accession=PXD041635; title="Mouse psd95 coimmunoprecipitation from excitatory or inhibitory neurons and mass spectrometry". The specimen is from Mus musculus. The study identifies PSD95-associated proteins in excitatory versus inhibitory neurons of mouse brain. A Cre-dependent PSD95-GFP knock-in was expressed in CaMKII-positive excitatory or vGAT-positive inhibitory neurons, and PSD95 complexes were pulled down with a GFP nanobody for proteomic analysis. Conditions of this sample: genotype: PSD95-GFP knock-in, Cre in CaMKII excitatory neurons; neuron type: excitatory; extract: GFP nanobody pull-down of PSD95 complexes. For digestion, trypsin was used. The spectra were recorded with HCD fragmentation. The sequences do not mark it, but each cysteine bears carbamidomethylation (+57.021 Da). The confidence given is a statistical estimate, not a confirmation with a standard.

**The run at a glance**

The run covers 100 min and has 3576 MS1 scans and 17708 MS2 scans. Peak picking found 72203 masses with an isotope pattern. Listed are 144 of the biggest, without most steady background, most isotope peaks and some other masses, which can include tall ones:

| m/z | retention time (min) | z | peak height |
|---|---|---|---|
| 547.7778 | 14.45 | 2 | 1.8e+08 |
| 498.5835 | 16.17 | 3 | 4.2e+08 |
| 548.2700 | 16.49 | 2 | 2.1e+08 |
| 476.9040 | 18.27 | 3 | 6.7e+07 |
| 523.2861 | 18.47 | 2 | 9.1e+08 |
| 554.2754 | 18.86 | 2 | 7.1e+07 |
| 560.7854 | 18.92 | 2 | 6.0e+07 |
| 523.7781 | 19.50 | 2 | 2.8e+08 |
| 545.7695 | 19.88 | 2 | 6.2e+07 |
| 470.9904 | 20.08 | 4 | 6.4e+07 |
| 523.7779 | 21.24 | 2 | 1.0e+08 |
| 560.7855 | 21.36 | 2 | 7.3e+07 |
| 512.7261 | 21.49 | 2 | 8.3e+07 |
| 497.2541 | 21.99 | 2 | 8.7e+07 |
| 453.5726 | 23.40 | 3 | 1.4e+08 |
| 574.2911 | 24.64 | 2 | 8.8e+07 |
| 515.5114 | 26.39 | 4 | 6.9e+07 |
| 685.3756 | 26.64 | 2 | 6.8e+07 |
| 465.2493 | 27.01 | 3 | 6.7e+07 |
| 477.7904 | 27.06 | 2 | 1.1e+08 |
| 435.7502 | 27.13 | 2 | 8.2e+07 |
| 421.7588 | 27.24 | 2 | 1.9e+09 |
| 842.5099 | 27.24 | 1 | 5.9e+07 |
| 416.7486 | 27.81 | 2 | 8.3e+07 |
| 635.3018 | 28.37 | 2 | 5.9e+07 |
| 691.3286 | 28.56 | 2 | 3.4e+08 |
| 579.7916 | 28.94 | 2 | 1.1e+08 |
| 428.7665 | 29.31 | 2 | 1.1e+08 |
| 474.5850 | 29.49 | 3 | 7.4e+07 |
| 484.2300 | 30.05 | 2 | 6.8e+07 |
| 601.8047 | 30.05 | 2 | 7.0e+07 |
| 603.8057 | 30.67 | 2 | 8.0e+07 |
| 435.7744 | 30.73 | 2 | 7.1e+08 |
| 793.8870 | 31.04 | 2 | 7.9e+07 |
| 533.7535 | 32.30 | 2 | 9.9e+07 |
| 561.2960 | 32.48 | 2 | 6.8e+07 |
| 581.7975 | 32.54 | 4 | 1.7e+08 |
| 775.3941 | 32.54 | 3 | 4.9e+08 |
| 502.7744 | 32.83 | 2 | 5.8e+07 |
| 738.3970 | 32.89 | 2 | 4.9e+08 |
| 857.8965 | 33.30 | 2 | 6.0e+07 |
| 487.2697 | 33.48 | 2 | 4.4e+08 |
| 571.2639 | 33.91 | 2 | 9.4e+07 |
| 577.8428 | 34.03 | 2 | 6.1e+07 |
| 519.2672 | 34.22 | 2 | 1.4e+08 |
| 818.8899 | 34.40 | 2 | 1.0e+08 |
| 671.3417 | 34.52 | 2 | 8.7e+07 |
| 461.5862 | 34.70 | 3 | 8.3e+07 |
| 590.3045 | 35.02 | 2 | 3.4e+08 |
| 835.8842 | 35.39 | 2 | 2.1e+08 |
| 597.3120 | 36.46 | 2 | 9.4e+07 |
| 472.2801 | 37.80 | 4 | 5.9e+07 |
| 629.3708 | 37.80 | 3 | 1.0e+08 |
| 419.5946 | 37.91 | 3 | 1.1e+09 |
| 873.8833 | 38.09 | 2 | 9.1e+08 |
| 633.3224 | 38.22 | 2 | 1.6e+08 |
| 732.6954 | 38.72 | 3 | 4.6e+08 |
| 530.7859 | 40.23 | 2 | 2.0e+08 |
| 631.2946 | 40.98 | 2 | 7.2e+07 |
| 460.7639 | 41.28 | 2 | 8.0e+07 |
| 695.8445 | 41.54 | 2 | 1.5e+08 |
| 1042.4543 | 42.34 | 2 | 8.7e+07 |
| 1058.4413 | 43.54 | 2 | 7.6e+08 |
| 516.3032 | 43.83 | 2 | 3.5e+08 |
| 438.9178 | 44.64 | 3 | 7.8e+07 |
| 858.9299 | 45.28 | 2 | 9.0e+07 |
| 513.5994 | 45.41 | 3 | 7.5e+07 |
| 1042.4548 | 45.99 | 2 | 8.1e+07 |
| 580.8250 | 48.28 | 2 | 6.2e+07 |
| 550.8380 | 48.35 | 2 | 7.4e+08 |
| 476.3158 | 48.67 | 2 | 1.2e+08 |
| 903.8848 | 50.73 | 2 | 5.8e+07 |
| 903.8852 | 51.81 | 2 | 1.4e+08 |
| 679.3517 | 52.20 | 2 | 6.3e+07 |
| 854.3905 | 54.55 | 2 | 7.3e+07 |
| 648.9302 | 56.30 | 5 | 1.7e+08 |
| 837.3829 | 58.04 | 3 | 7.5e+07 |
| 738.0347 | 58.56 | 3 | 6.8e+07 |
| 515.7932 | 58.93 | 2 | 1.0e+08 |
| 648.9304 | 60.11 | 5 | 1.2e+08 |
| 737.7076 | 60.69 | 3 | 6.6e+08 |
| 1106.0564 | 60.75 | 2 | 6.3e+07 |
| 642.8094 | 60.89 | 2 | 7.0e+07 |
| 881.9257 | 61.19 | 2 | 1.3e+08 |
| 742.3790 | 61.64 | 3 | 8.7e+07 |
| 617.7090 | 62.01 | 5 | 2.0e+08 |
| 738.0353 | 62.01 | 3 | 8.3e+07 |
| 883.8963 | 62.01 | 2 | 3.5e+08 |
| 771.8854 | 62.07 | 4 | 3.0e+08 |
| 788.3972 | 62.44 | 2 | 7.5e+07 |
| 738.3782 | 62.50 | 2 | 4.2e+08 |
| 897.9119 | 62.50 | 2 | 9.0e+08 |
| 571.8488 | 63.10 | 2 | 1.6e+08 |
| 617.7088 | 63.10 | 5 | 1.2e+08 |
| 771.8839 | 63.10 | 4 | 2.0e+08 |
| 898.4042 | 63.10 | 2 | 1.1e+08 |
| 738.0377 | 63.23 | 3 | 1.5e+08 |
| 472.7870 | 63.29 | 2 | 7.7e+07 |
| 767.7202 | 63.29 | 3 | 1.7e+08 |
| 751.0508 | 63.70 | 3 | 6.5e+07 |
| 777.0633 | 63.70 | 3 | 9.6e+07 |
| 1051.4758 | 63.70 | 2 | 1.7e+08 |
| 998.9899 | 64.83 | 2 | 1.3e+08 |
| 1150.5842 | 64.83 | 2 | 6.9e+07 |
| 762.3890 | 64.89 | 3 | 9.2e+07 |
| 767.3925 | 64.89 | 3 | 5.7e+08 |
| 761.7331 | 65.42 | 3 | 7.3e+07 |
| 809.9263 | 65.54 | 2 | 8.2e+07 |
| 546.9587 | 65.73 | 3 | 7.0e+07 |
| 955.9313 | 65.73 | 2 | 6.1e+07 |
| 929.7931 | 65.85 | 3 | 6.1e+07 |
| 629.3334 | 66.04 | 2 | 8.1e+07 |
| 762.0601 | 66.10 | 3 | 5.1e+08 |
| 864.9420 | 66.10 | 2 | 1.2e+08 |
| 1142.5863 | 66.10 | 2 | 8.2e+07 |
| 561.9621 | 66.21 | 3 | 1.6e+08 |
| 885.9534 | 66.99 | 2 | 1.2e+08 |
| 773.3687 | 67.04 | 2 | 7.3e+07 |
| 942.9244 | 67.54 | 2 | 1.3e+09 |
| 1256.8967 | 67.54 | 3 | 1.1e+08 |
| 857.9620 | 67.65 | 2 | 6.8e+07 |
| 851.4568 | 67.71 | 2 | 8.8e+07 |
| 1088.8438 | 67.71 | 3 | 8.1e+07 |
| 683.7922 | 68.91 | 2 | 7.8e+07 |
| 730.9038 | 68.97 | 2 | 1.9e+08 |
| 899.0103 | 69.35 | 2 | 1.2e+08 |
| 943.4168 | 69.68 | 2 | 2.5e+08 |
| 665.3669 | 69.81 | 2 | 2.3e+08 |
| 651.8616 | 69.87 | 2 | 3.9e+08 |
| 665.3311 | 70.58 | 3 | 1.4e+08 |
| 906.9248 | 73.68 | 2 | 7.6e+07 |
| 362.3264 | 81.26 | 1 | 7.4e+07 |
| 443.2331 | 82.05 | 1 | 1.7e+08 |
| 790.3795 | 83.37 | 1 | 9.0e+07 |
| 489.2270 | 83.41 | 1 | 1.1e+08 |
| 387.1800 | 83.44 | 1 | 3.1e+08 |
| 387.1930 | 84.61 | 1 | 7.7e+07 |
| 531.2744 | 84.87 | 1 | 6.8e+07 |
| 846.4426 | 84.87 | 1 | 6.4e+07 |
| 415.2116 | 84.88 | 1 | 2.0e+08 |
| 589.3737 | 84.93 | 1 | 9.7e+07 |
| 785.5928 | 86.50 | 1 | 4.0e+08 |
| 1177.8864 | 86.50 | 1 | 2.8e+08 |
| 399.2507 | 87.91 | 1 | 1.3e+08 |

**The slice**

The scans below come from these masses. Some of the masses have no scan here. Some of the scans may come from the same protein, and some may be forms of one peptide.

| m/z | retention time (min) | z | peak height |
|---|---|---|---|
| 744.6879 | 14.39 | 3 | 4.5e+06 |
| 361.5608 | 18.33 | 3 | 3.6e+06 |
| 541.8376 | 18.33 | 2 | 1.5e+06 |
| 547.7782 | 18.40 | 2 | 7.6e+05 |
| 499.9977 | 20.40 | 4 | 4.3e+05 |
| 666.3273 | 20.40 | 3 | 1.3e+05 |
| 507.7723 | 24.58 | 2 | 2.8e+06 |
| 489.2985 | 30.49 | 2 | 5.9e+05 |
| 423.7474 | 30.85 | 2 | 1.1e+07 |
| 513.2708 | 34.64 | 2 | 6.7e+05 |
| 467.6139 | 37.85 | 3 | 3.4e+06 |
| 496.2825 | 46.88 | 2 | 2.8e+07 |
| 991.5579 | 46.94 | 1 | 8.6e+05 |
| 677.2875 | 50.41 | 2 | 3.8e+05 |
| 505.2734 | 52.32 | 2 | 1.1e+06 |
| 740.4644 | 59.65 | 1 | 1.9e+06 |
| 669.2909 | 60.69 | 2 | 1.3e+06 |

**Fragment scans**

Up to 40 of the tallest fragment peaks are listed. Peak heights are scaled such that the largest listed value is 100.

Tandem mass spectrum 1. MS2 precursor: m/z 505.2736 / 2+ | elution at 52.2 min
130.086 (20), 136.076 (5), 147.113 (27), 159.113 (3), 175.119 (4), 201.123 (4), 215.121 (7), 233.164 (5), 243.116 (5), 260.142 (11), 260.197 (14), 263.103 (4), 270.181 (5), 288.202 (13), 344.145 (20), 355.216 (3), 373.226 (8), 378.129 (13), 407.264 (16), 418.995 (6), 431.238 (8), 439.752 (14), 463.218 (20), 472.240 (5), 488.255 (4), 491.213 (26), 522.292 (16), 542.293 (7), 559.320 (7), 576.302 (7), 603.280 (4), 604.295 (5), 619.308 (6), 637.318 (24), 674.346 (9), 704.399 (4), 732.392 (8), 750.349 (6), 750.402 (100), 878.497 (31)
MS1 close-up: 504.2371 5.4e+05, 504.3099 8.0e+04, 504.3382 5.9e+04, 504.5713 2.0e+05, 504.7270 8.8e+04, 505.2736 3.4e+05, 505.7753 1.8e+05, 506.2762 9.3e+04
Fragment assignments: y1 = 147.113, y2 = 260.197, y3 = 407.264, y4 = 522.292, y5 = 637.318, y6 = 750.402, y7 = 878.497, y7 2+ = 439.752, b2 = 260.142, b3 = 373.226, b4 = 488.255, b5 = 603.280, b6 = 750.349, y1-NH3 = 130.086, y5-H2O = 619.308, y6-H2O = 732.392, y7-NH3 2+ = 431.238, b2-NH3 = 243.116, b3-H2O = 355.216, internal DF = 263.103, internal LDD = 344.145, internal DDF = 378.129, internal KLDD = 472.240, internal LDDF = 491.213
Candidate peptides:
* MKLDDFIK - very high, 99%
Protein: IQ motif and SEC7 domain-containing protein 2 (Iqsec2, Q5DU25)

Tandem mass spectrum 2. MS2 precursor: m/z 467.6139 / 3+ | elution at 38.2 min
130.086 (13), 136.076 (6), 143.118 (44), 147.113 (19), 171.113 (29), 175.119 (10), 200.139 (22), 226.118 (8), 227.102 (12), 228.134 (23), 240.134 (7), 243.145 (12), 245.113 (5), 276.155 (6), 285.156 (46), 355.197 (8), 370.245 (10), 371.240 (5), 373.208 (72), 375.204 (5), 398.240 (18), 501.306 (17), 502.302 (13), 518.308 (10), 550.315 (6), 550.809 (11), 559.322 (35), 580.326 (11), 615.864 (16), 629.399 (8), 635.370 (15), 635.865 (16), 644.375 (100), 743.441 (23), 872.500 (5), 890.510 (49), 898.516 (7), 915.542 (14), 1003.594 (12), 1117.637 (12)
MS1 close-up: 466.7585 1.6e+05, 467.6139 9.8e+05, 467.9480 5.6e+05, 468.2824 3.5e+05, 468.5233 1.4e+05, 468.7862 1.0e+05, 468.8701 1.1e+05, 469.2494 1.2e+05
Fragment assignments: y1 = 147.113, y2 = 276.155, y3 = 373.208, y4 = 501.306, y5 = 629.399, y6 = 743.441, y7 = 890.510, y8 = 1003.594, y8 2+ = 502.302, y9 = 1117.637, y9 2+ = 559.322, y10 2+ = 615.864, y11 2+ = 644.375, b2 = 171.113, b4 = 398.240, y1-NH3 = 130.086, y3-H2O = 355.197, y7-H2O = 872.500, y9-H2O 2+ = 550.315, y9-NH3 2+ = 550.809, y11-H2O 2+ = 635.370, y11-NH3 2+ = 635.865, a2 = 143.118, a4 = 370.245, internal LN-CO = 200.139, internal PE = 227.102, internal LN = 228.134, internal NK = 243.145, internal GLN = 285.156, internal NKK = 371.240, internal NLF = 375.204, internal FNKK = 518.308
Candidate peptides:
* IGLNLFNKKPEK - very high, 99%
Protein: IQ motif and SEC7 domain-containing protein 2 (Iqsec2, Q5DU25) (or a close relative)

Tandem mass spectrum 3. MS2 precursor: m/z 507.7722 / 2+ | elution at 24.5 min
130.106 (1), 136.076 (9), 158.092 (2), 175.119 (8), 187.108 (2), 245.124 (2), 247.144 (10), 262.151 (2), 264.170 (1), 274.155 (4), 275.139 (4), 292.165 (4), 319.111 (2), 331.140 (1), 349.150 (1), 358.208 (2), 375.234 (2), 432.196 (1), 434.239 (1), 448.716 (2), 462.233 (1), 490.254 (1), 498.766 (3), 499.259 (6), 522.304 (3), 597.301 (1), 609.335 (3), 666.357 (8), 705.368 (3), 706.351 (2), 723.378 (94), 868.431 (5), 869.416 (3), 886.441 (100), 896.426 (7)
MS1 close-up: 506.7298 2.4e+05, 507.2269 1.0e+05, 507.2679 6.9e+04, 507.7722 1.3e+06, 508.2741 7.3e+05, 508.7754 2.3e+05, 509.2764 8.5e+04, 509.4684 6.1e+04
Fragment assignments: y1 = 175.119, y2 = 262.151, y3 = 375.234, y4 = 522.304, y5 = 609.335, y6 = 666.357, y7 = 723.378, y8 = 886.441, b2 = 292.165, y1-NH3 = 158.092, y2-NH3 = 245.124, y3-NH3 = 358.208, y7-H2O = 705.368, y7-NH3 = 706.351, y8-H2O = 868.431, y8-NH3 = 869.416, b2-H2O = 274.155, b2-NH3 = 275.139, a2 = 264.170, parent-H2O 2+ = 498.766, parent-NH3 2+ = 499.259, internal GGSF = 349.150, immonium Y = 136.076
Candidate peptides:
* KYGGSFLSR - very high, 99%
Protein: IQ motif and SEC7 domain-containing protein 2 (Iqsec2, Q5DU25)

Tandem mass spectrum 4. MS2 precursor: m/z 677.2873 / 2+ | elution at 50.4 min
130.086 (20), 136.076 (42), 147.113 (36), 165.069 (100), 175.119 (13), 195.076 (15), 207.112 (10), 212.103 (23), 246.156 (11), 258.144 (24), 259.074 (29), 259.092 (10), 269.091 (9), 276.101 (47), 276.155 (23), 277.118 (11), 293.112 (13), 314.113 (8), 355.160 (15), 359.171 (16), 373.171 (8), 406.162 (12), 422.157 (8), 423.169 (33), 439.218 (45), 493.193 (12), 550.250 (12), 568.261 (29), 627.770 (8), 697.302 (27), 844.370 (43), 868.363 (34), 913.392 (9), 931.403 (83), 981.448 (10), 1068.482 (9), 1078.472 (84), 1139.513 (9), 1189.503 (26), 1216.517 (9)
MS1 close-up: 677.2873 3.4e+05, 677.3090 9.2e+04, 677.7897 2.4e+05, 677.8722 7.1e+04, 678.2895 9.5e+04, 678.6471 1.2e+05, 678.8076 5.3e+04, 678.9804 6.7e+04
Fragment assignments: y1 = 147.113, y2 = 276.155, y3 = 439.218, y4 = 568.261, y5 = 697.302, y6 = 844.370, y7 = 931.403, y8 = 1078.472, b2 = 276.101, b3 = 423.169, y1-NH3 = 130.086, y2-H2O = 258.144, y4-H2O = 550.250, y7-H2O = 913.392, y9-NH3 = 1189.503, b2-CH4SO = 212.103, b2-NH3 = 259.074, b3-CH4SO = 359.171, internal EE = 259.092, internal FE = 277.118, internal EY = 293.112, internal FEE = 406.162, internal EEY = 422.157, internal SFEE = 493.193, immonium Y = 136.076
Candidate peptides:
* M(+15.99)QFSFEEYEK - very high, 99%
Protein: IQ motif and SEC7 domain-containing protein 2 (Iqsec2, Q5DU25)

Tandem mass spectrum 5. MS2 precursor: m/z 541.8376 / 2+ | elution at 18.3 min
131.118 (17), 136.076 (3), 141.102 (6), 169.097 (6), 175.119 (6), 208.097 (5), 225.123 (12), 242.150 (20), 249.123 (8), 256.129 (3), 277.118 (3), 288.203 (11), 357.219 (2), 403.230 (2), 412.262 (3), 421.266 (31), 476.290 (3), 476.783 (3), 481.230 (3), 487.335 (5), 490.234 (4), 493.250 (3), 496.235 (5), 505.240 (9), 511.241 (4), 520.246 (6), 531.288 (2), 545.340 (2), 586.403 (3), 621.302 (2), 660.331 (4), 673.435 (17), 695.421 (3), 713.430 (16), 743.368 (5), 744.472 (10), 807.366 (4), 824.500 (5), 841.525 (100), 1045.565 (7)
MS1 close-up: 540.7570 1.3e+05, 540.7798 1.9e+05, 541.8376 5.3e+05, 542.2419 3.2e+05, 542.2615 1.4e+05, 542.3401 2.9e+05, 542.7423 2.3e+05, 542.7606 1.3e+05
Fragment assignments: y4 = 487.335, y5 = 586.403, y6 = 673.435, y7 = 744.472, y8 = 841.525, y8 2+ = 421.266, b2 = 242.150, y8-NH3 = 824.500, y8-H2O 2+ = 412.262, y9-H2O 2+ = 476.290, y9-NH3 2+ = 476.783, b2-NH3 = 225.123, internal PA-CO = 141.102, internal PA = 169.097, internal PAS = 256.129
Candidate peptides:
* LQPASVALRK - very high, 99%
Protein: IQ motif and SEC7 domain-containing protein 2 (Iqsec2, Q5DU25)

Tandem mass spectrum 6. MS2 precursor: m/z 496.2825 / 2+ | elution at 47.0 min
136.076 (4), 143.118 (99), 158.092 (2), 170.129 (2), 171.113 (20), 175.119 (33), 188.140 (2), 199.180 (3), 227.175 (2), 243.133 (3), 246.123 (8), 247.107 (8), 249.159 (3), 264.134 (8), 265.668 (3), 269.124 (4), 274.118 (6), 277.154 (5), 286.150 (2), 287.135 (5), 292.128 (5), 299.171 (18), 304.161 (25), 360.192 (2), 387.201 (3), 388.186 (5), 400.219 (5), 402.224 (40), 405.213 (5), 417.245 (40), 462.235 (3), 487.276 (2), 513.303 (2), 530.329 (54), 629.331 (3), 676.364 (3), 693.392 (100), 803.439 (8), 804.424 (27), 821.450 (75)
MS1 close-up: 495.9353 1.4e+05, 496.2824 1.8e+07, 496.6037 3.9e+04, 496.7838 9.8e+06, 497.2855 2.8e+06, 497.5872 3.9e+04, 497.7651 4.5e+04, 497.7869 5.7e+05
Fragment assignments: y1 = 175.119, y2 = 304.161, y3 = 417.245, y4 = 530.329, y4 2+ = 265.668, y5 = 693.392, y6 = 821.450, b2 = 171.113, b3 = 299.171, b4 = 462.235, y1-NH3 = 158.092, y2-H2O = 286.150, y2-NH3 = 287.135, y3-NH3 = 400.219, y4-NH3 = 513.303, y5-NH3 = 676.364, y6-H2O = 803.439, y6-NH3 = 804.424, y6-H2O 2+ = 402.224, a2 = 143.118, parent-H2O 2+ = 487.276, internal LI-CO = 199.180, internal LI = 227.175, internal IE = 243.133, internal YL-CO = 249.159, internal QY-CO = 264.134, internal YL = 277.154, internal QY = 292.128, internal IQY = 405.213, immonium Y = 136.076
Candidate peptides:
* GIQYLIER - very high, 99%
Protein: IQ motif and SEC7 domain-containing protein 2 (Iqsec2, Q5DU25) (or a close relative)

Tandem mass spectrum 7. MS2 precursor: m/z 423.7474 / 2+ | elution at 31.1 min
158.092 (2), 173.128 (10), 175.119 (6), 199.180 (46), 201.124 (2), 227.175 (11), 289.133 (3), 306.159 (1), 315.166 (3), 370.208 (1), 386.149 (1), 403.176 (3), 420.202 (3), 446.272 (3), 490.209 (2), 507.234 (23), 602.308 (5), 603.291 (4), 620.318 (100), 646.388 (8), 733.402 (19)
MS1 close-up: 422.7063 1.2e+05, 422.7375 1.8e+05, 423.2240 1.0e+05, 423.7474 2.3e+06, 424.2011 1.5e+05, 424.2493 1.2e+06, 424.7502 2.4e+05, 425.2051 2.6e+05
Fragment assignments: y1 = 175.119, y2 = 306.159, y3 = 420.202, y4 = 507.234, y5 = 620.318, y6 = 733.402, b2 = 227.175, y1-NH3 = 158.092, y2-NH3 = 289.133, y3-NH3 = 403.176, y4-NH3 = 490.209, y5-H2O = 602.308, y5-NH3 = 603.291, a2 = 199.180, internal LS-CO = 173.128, internal LS = 201.124, internal LSN = 315.166
Candidate peptides:
* IILSNMR - very high, 99%
Protein: IQ motif and SEC7 domain-containing protein 2 (Iqsec2, Q5DU25)

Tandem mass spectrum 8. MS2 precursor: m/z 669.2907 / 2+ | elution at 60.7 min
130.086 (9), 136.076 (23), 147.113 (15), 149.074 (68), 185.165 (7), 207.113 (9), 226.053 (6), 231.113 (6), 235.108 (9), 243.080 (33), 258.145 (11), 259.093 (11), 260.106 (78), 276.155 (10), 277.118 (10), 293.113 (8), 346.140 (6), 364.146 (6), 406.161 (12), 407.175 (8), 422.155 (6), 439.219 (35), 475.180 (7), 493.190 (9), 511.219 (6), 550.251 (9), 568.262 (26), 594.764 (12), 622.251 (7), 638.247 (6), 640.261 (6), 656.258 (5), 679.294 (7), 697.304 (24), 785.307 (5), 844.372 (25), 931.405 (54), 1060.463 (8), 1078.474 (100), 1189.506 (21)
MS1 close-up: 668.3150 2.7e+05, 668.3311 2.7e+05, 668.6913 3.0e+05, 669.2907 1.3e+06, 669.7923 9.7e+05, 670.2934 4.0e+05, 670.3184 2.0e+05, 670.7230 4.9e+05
Compared with scan 4, the neutral mass is about 15.99 Da lighter. Recurring here: scan 4's y1, y2, y3, y4, y5, y6, y7 and y8. Moved by the same mass: that scan's b2 to 260.106, b3 to 407.175.
Fragment assignments: y1 = 147.113, y2 = 276.155, y3 = 439.219, y4 = 568.262, y5 = 697.304, y6 = 844.372, y7 = 931.405, y8 = 1078.474, b2 = 260.106, b3 = 407.175, y1-NH3 = 130.086, y2-H2O = 258.145, y4-H2O = 550.251, y5-H2O = 679.294, y8-H2O = 1060.463, y9-NH3 = 1189.506, y9-H2O 2+ = 594.764, b2-NH3 = 243.080, internal FS-CO = 207.113, internal FS = 235.108, internal EE = 259.093, internal FE = 277.118, internal EY = 293.113, internal FEE = 406.161, internal EEY = 422.155, internal SFEE = 493.190, internal FSFE = 511.219, immonium Y = 136.076
Candidate peptides:
* MQFSFEEYEK - very high, 99%
Protein: IQ motif and SEC7 domain-containing protein 2 (Iqsec2, Q5DU25)

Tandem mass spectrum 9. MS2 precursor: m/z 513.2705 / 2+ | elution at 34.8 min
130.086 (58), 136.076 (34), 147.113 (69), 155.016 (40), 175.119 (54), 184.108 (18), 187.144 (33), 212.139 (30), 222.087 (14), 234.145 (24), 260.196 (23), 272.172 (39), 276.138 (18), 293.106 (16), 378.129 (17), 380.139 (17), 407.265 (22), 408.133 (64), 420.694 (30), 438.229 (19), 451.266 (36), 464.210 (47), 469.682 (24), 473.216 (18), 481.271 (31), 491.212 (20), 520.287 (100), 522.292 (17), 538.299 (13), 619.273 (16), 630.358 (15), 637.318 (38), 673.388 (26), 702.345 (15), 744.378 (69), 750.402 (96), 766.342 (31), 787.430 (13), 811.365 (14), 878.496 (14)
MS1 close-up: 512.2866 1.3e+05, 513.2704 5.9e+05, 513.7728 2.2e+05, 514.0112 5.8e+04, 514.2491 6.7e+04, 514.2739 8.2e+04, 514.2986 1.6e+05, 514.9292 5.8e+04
Against scan 1, this peptide measures about 15.99 Da heavier. Recurring here: that scan's y1, y2, y3, y4, y5, y6 and y7. Moved by the same mass: scan 1's b2 to 276.138, b5 to 619.273, b6 to 766.342.
Fragment assignments: y1 = 147.113, y2 = 260.196, y3 = 407.265, y4 = 522.292, y5 = 637.318, y6 = 750.402, y7 = 878.496, b2 = 276.138, b5 = 619.273, b6 = 766.342, y1-NH3 = 130.086, b2-CH4SO = 212.139, b6-CH4SO = 702.345, parent-CH4SO 2+ = 481.271, internal DDF = 378.129, internal LDDF = 491.212
Candidate peptides:
* M(+15.99)KLDDFIK - very high, 99%
Protein: IQ motif and SEC7 domain-containing protein 2 (Iqsec2, Q5DU25)

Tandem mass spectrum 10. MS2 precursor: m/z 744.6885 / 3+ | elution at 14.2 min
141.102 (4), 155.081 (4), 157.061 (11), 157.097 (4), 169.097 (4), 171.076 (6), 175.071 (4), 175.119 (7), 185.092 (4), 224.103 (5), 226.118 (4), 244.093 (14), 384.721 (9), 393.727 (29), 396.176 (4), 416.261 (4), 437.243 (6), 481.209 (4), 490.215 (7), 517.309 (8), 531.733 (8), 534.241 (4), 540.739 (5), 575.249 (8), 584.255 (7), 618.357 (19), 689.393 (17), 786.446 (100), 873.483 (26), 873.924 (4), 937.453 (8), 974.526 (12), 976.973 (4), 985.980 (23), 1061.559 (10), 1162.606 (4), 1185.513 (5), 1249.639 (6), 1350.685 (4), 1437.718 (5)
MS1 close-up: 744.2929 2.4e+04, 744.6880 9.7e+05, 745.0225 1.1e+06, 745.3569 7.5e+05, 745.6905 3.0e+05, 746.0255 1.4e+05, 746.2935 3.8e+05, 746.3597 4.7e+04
Fragment assignments: y1 = 175.119, y3 = 416.261, y4 = 517.309, y5 = 618.357, y6 = 689.393, y7 = 786.446, y7 2+ = 393.727, y8 = 873.483, y8 2+ = 437.243, y9 = 974.526, y10 = 1061.559, y11 = 1162.606, y12 = 1249.639, y13 = 1350.685, y14 = 1437.718, y20 2+ = 937.453, y21 2+ = 985.980, b2 = 175.071, y7-H2O 2+ = 384.721, y21-H2O 2+ = 976.973, b2-H2O = 157.061, b3-H2O = 244.093, internal PA-CO = 141.102, internal PG = 155.081, internal SP-CO = 157.097, internal PA = 169.097, internal SP = 185.092, internal PGA = 226.118
Candidate peptides:
* SSSPGAGGGHSTSTSTSPATTLQR - very high, 99%
Protein: IQ motif and SEC7 domain-containing protein 2 (Iqsec2, Q5DU25)

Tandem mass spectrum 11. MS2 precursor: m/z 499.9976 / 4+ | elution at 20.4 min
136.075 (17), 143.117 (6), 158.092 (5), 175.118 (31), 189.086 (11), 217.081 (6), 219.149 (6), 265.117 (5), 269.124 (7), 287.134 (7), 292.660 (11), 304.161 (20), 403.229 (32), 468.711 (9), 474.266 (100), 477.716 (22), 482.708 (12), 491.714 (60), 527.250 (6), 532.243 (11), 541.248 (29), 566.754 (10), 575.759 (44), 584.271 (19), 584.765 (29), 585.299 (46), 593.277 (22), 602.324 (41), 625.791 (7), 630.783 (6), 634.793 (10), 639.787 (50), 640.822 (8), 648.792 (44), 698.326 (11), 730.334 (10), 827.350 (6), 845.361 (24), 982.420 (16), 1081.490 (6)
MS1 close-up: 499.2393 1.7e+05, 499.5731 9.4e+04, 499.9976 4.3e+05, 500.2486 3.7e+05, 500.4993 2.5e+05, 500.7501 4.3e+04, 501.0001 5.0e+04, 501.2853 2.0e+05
Fragment assignments: y1 = 175.118, y2 = 304.161, y3 = 403.229, y4 = 474.266, y5 = 602.324, b6 = 730.334, b7 = 845.361, b8 = 982.420, b8 2+ = 491.714, b9 = 1081.490, b9 2+ = 541.248, b10 2+ = 584.765, b11 2+ = 648.792, b12 2+ = 698.326, y1-NH3 = 158.092, y2-NH3 = 287.134, y5-NH3 = 585.299, y5-H2O 2+ = 292.660, b7-H2O = 827.350, b8-H2O 2+ = 482.708, b10-H2O 2+ = 575.759, b11-H2O 2+ = 639.787, internal TN(+0.98)-CO = 189.086, internal TN(+0.98) = 217.081
Candidate peptides:
* ELRTN(+0.98)DDHVSQVQAVER - high, 90%
Protein: IQ motif and SEC7 domain-containing protein 2 (Iqsec2, Q5DU25)

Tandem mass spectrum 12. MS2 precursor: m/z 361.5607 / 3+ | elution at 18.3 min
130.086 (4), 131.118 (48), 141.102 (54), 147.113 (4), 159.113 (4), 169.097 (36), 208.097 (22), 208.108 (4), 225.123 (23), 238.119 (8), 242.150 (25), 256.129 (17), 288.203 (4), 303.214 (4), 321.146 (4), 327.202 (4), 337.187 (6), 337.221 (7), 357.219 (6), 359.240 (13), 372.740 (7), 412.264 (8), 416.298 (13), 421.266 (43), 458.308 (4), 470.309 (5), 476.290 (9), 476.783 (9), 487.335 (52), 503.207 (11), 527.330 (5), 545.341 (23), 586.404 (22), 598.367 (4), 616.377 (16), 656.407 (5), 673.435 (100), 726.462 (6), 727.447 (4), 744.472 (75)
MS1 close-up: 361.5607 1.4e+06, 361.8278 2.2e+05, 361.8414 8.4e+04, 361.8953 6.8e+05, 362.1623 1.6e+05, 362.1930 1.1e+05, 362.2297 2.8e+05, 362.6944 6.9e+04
The same neutral mass as scan 5, in a different charge state and at about the same time. The peaks in common include that scan's b2, y4, y5, y6, y7 and y8 2+.
Fragment assignments: y1 = 147.113, y2 = 303.214, y3 = 416.298, y4 = 487.335, y5 = 586.404, y6 = 673.435, y6 2+ = 337.221, y7 = 744.472, y7 2+ = 372.740, y8 2+ = 421.266, b2 = 242.150, y1-NH3 = 130.086, y4-NH3 = 470.309, y6-NH3 = 656.407, y7-H2O = 726.462, y7-NH3 = 727.447, y8-H2O 2+ = 412.264, y9-H2O 2+ = 476.290, y9-NH3 2+ = 476.783, b2-NH3 = 225.123, internal PA-CO = 141.102, internal PA = 169.097, internal PAS-H2O = 238.119, internal PAS = 256.129
Candidate peptides:
* LQPASVALRK - very high, 99%
Protein: IQ motif and SEC7 domain-containing protein 2 (Iqsec2, Q5DU25)

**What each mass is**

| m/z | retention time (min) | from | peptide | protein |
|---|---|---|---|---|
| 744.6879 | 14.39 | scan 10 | SSSPGAGGGHSTSTSTSPATTLQR | Iqsec2 |
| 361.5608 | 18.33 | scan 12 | LQPASVALRK | Iqsec2 |
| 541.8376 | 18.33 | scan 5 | LQPASVALRK | Iqsec2 |
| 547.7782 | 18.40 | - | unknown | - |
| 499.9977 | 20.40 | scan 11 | ELRTN(+0.98)DDHVSQVQAVER | Iqsec2 |
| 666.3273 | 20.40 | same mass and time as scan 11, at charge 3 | ELRTN(+0.98)DDHVSQVQAVER | Iqsec2 |
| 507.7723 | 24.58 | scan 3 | KYGGSFLSR | Iqsec2 |
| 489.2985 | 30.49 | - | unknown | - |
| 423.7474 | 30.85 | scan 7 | IILSNMR | Iqsec2 |
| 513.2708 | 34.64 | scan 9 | M(+15.99)KLDDFIK | Iqsec2 |
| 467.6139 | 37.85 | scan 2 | IGLNLFNKKPEK | Iqsec2 (or a close relative) |
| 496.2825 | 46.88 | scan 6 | GIQYLIER | Iqsec2 (or a close relative) |
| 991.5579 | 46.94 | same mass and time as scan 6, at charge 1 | GIQYLIER | Iqsec2 (or a close relative) |
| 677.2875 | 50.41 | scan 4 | M(+15.99)QFSFEEYEK | Iqsec2 |
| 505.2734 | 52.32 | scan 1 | MKLDDFIK | Iqsec2 |
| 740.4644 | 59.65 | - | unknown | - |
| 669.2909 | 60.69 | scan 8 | MQFSFEEYEK | Iqsec2 |

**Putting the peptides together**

- Scans 1, 2, 3, 4, 5, 6, 7, 8, 9, 10, 11 and 12: 9 peptides of IQ motif and SEC7 domain-containing protein 2 (Iqsec2, Q5DU25). These scans cover residues 212-235, 288-297, 330-338, 373-389, 749-768, 896-903 and 930-946 of its 1478 residues. 2 of the peptides could also come from a close relative.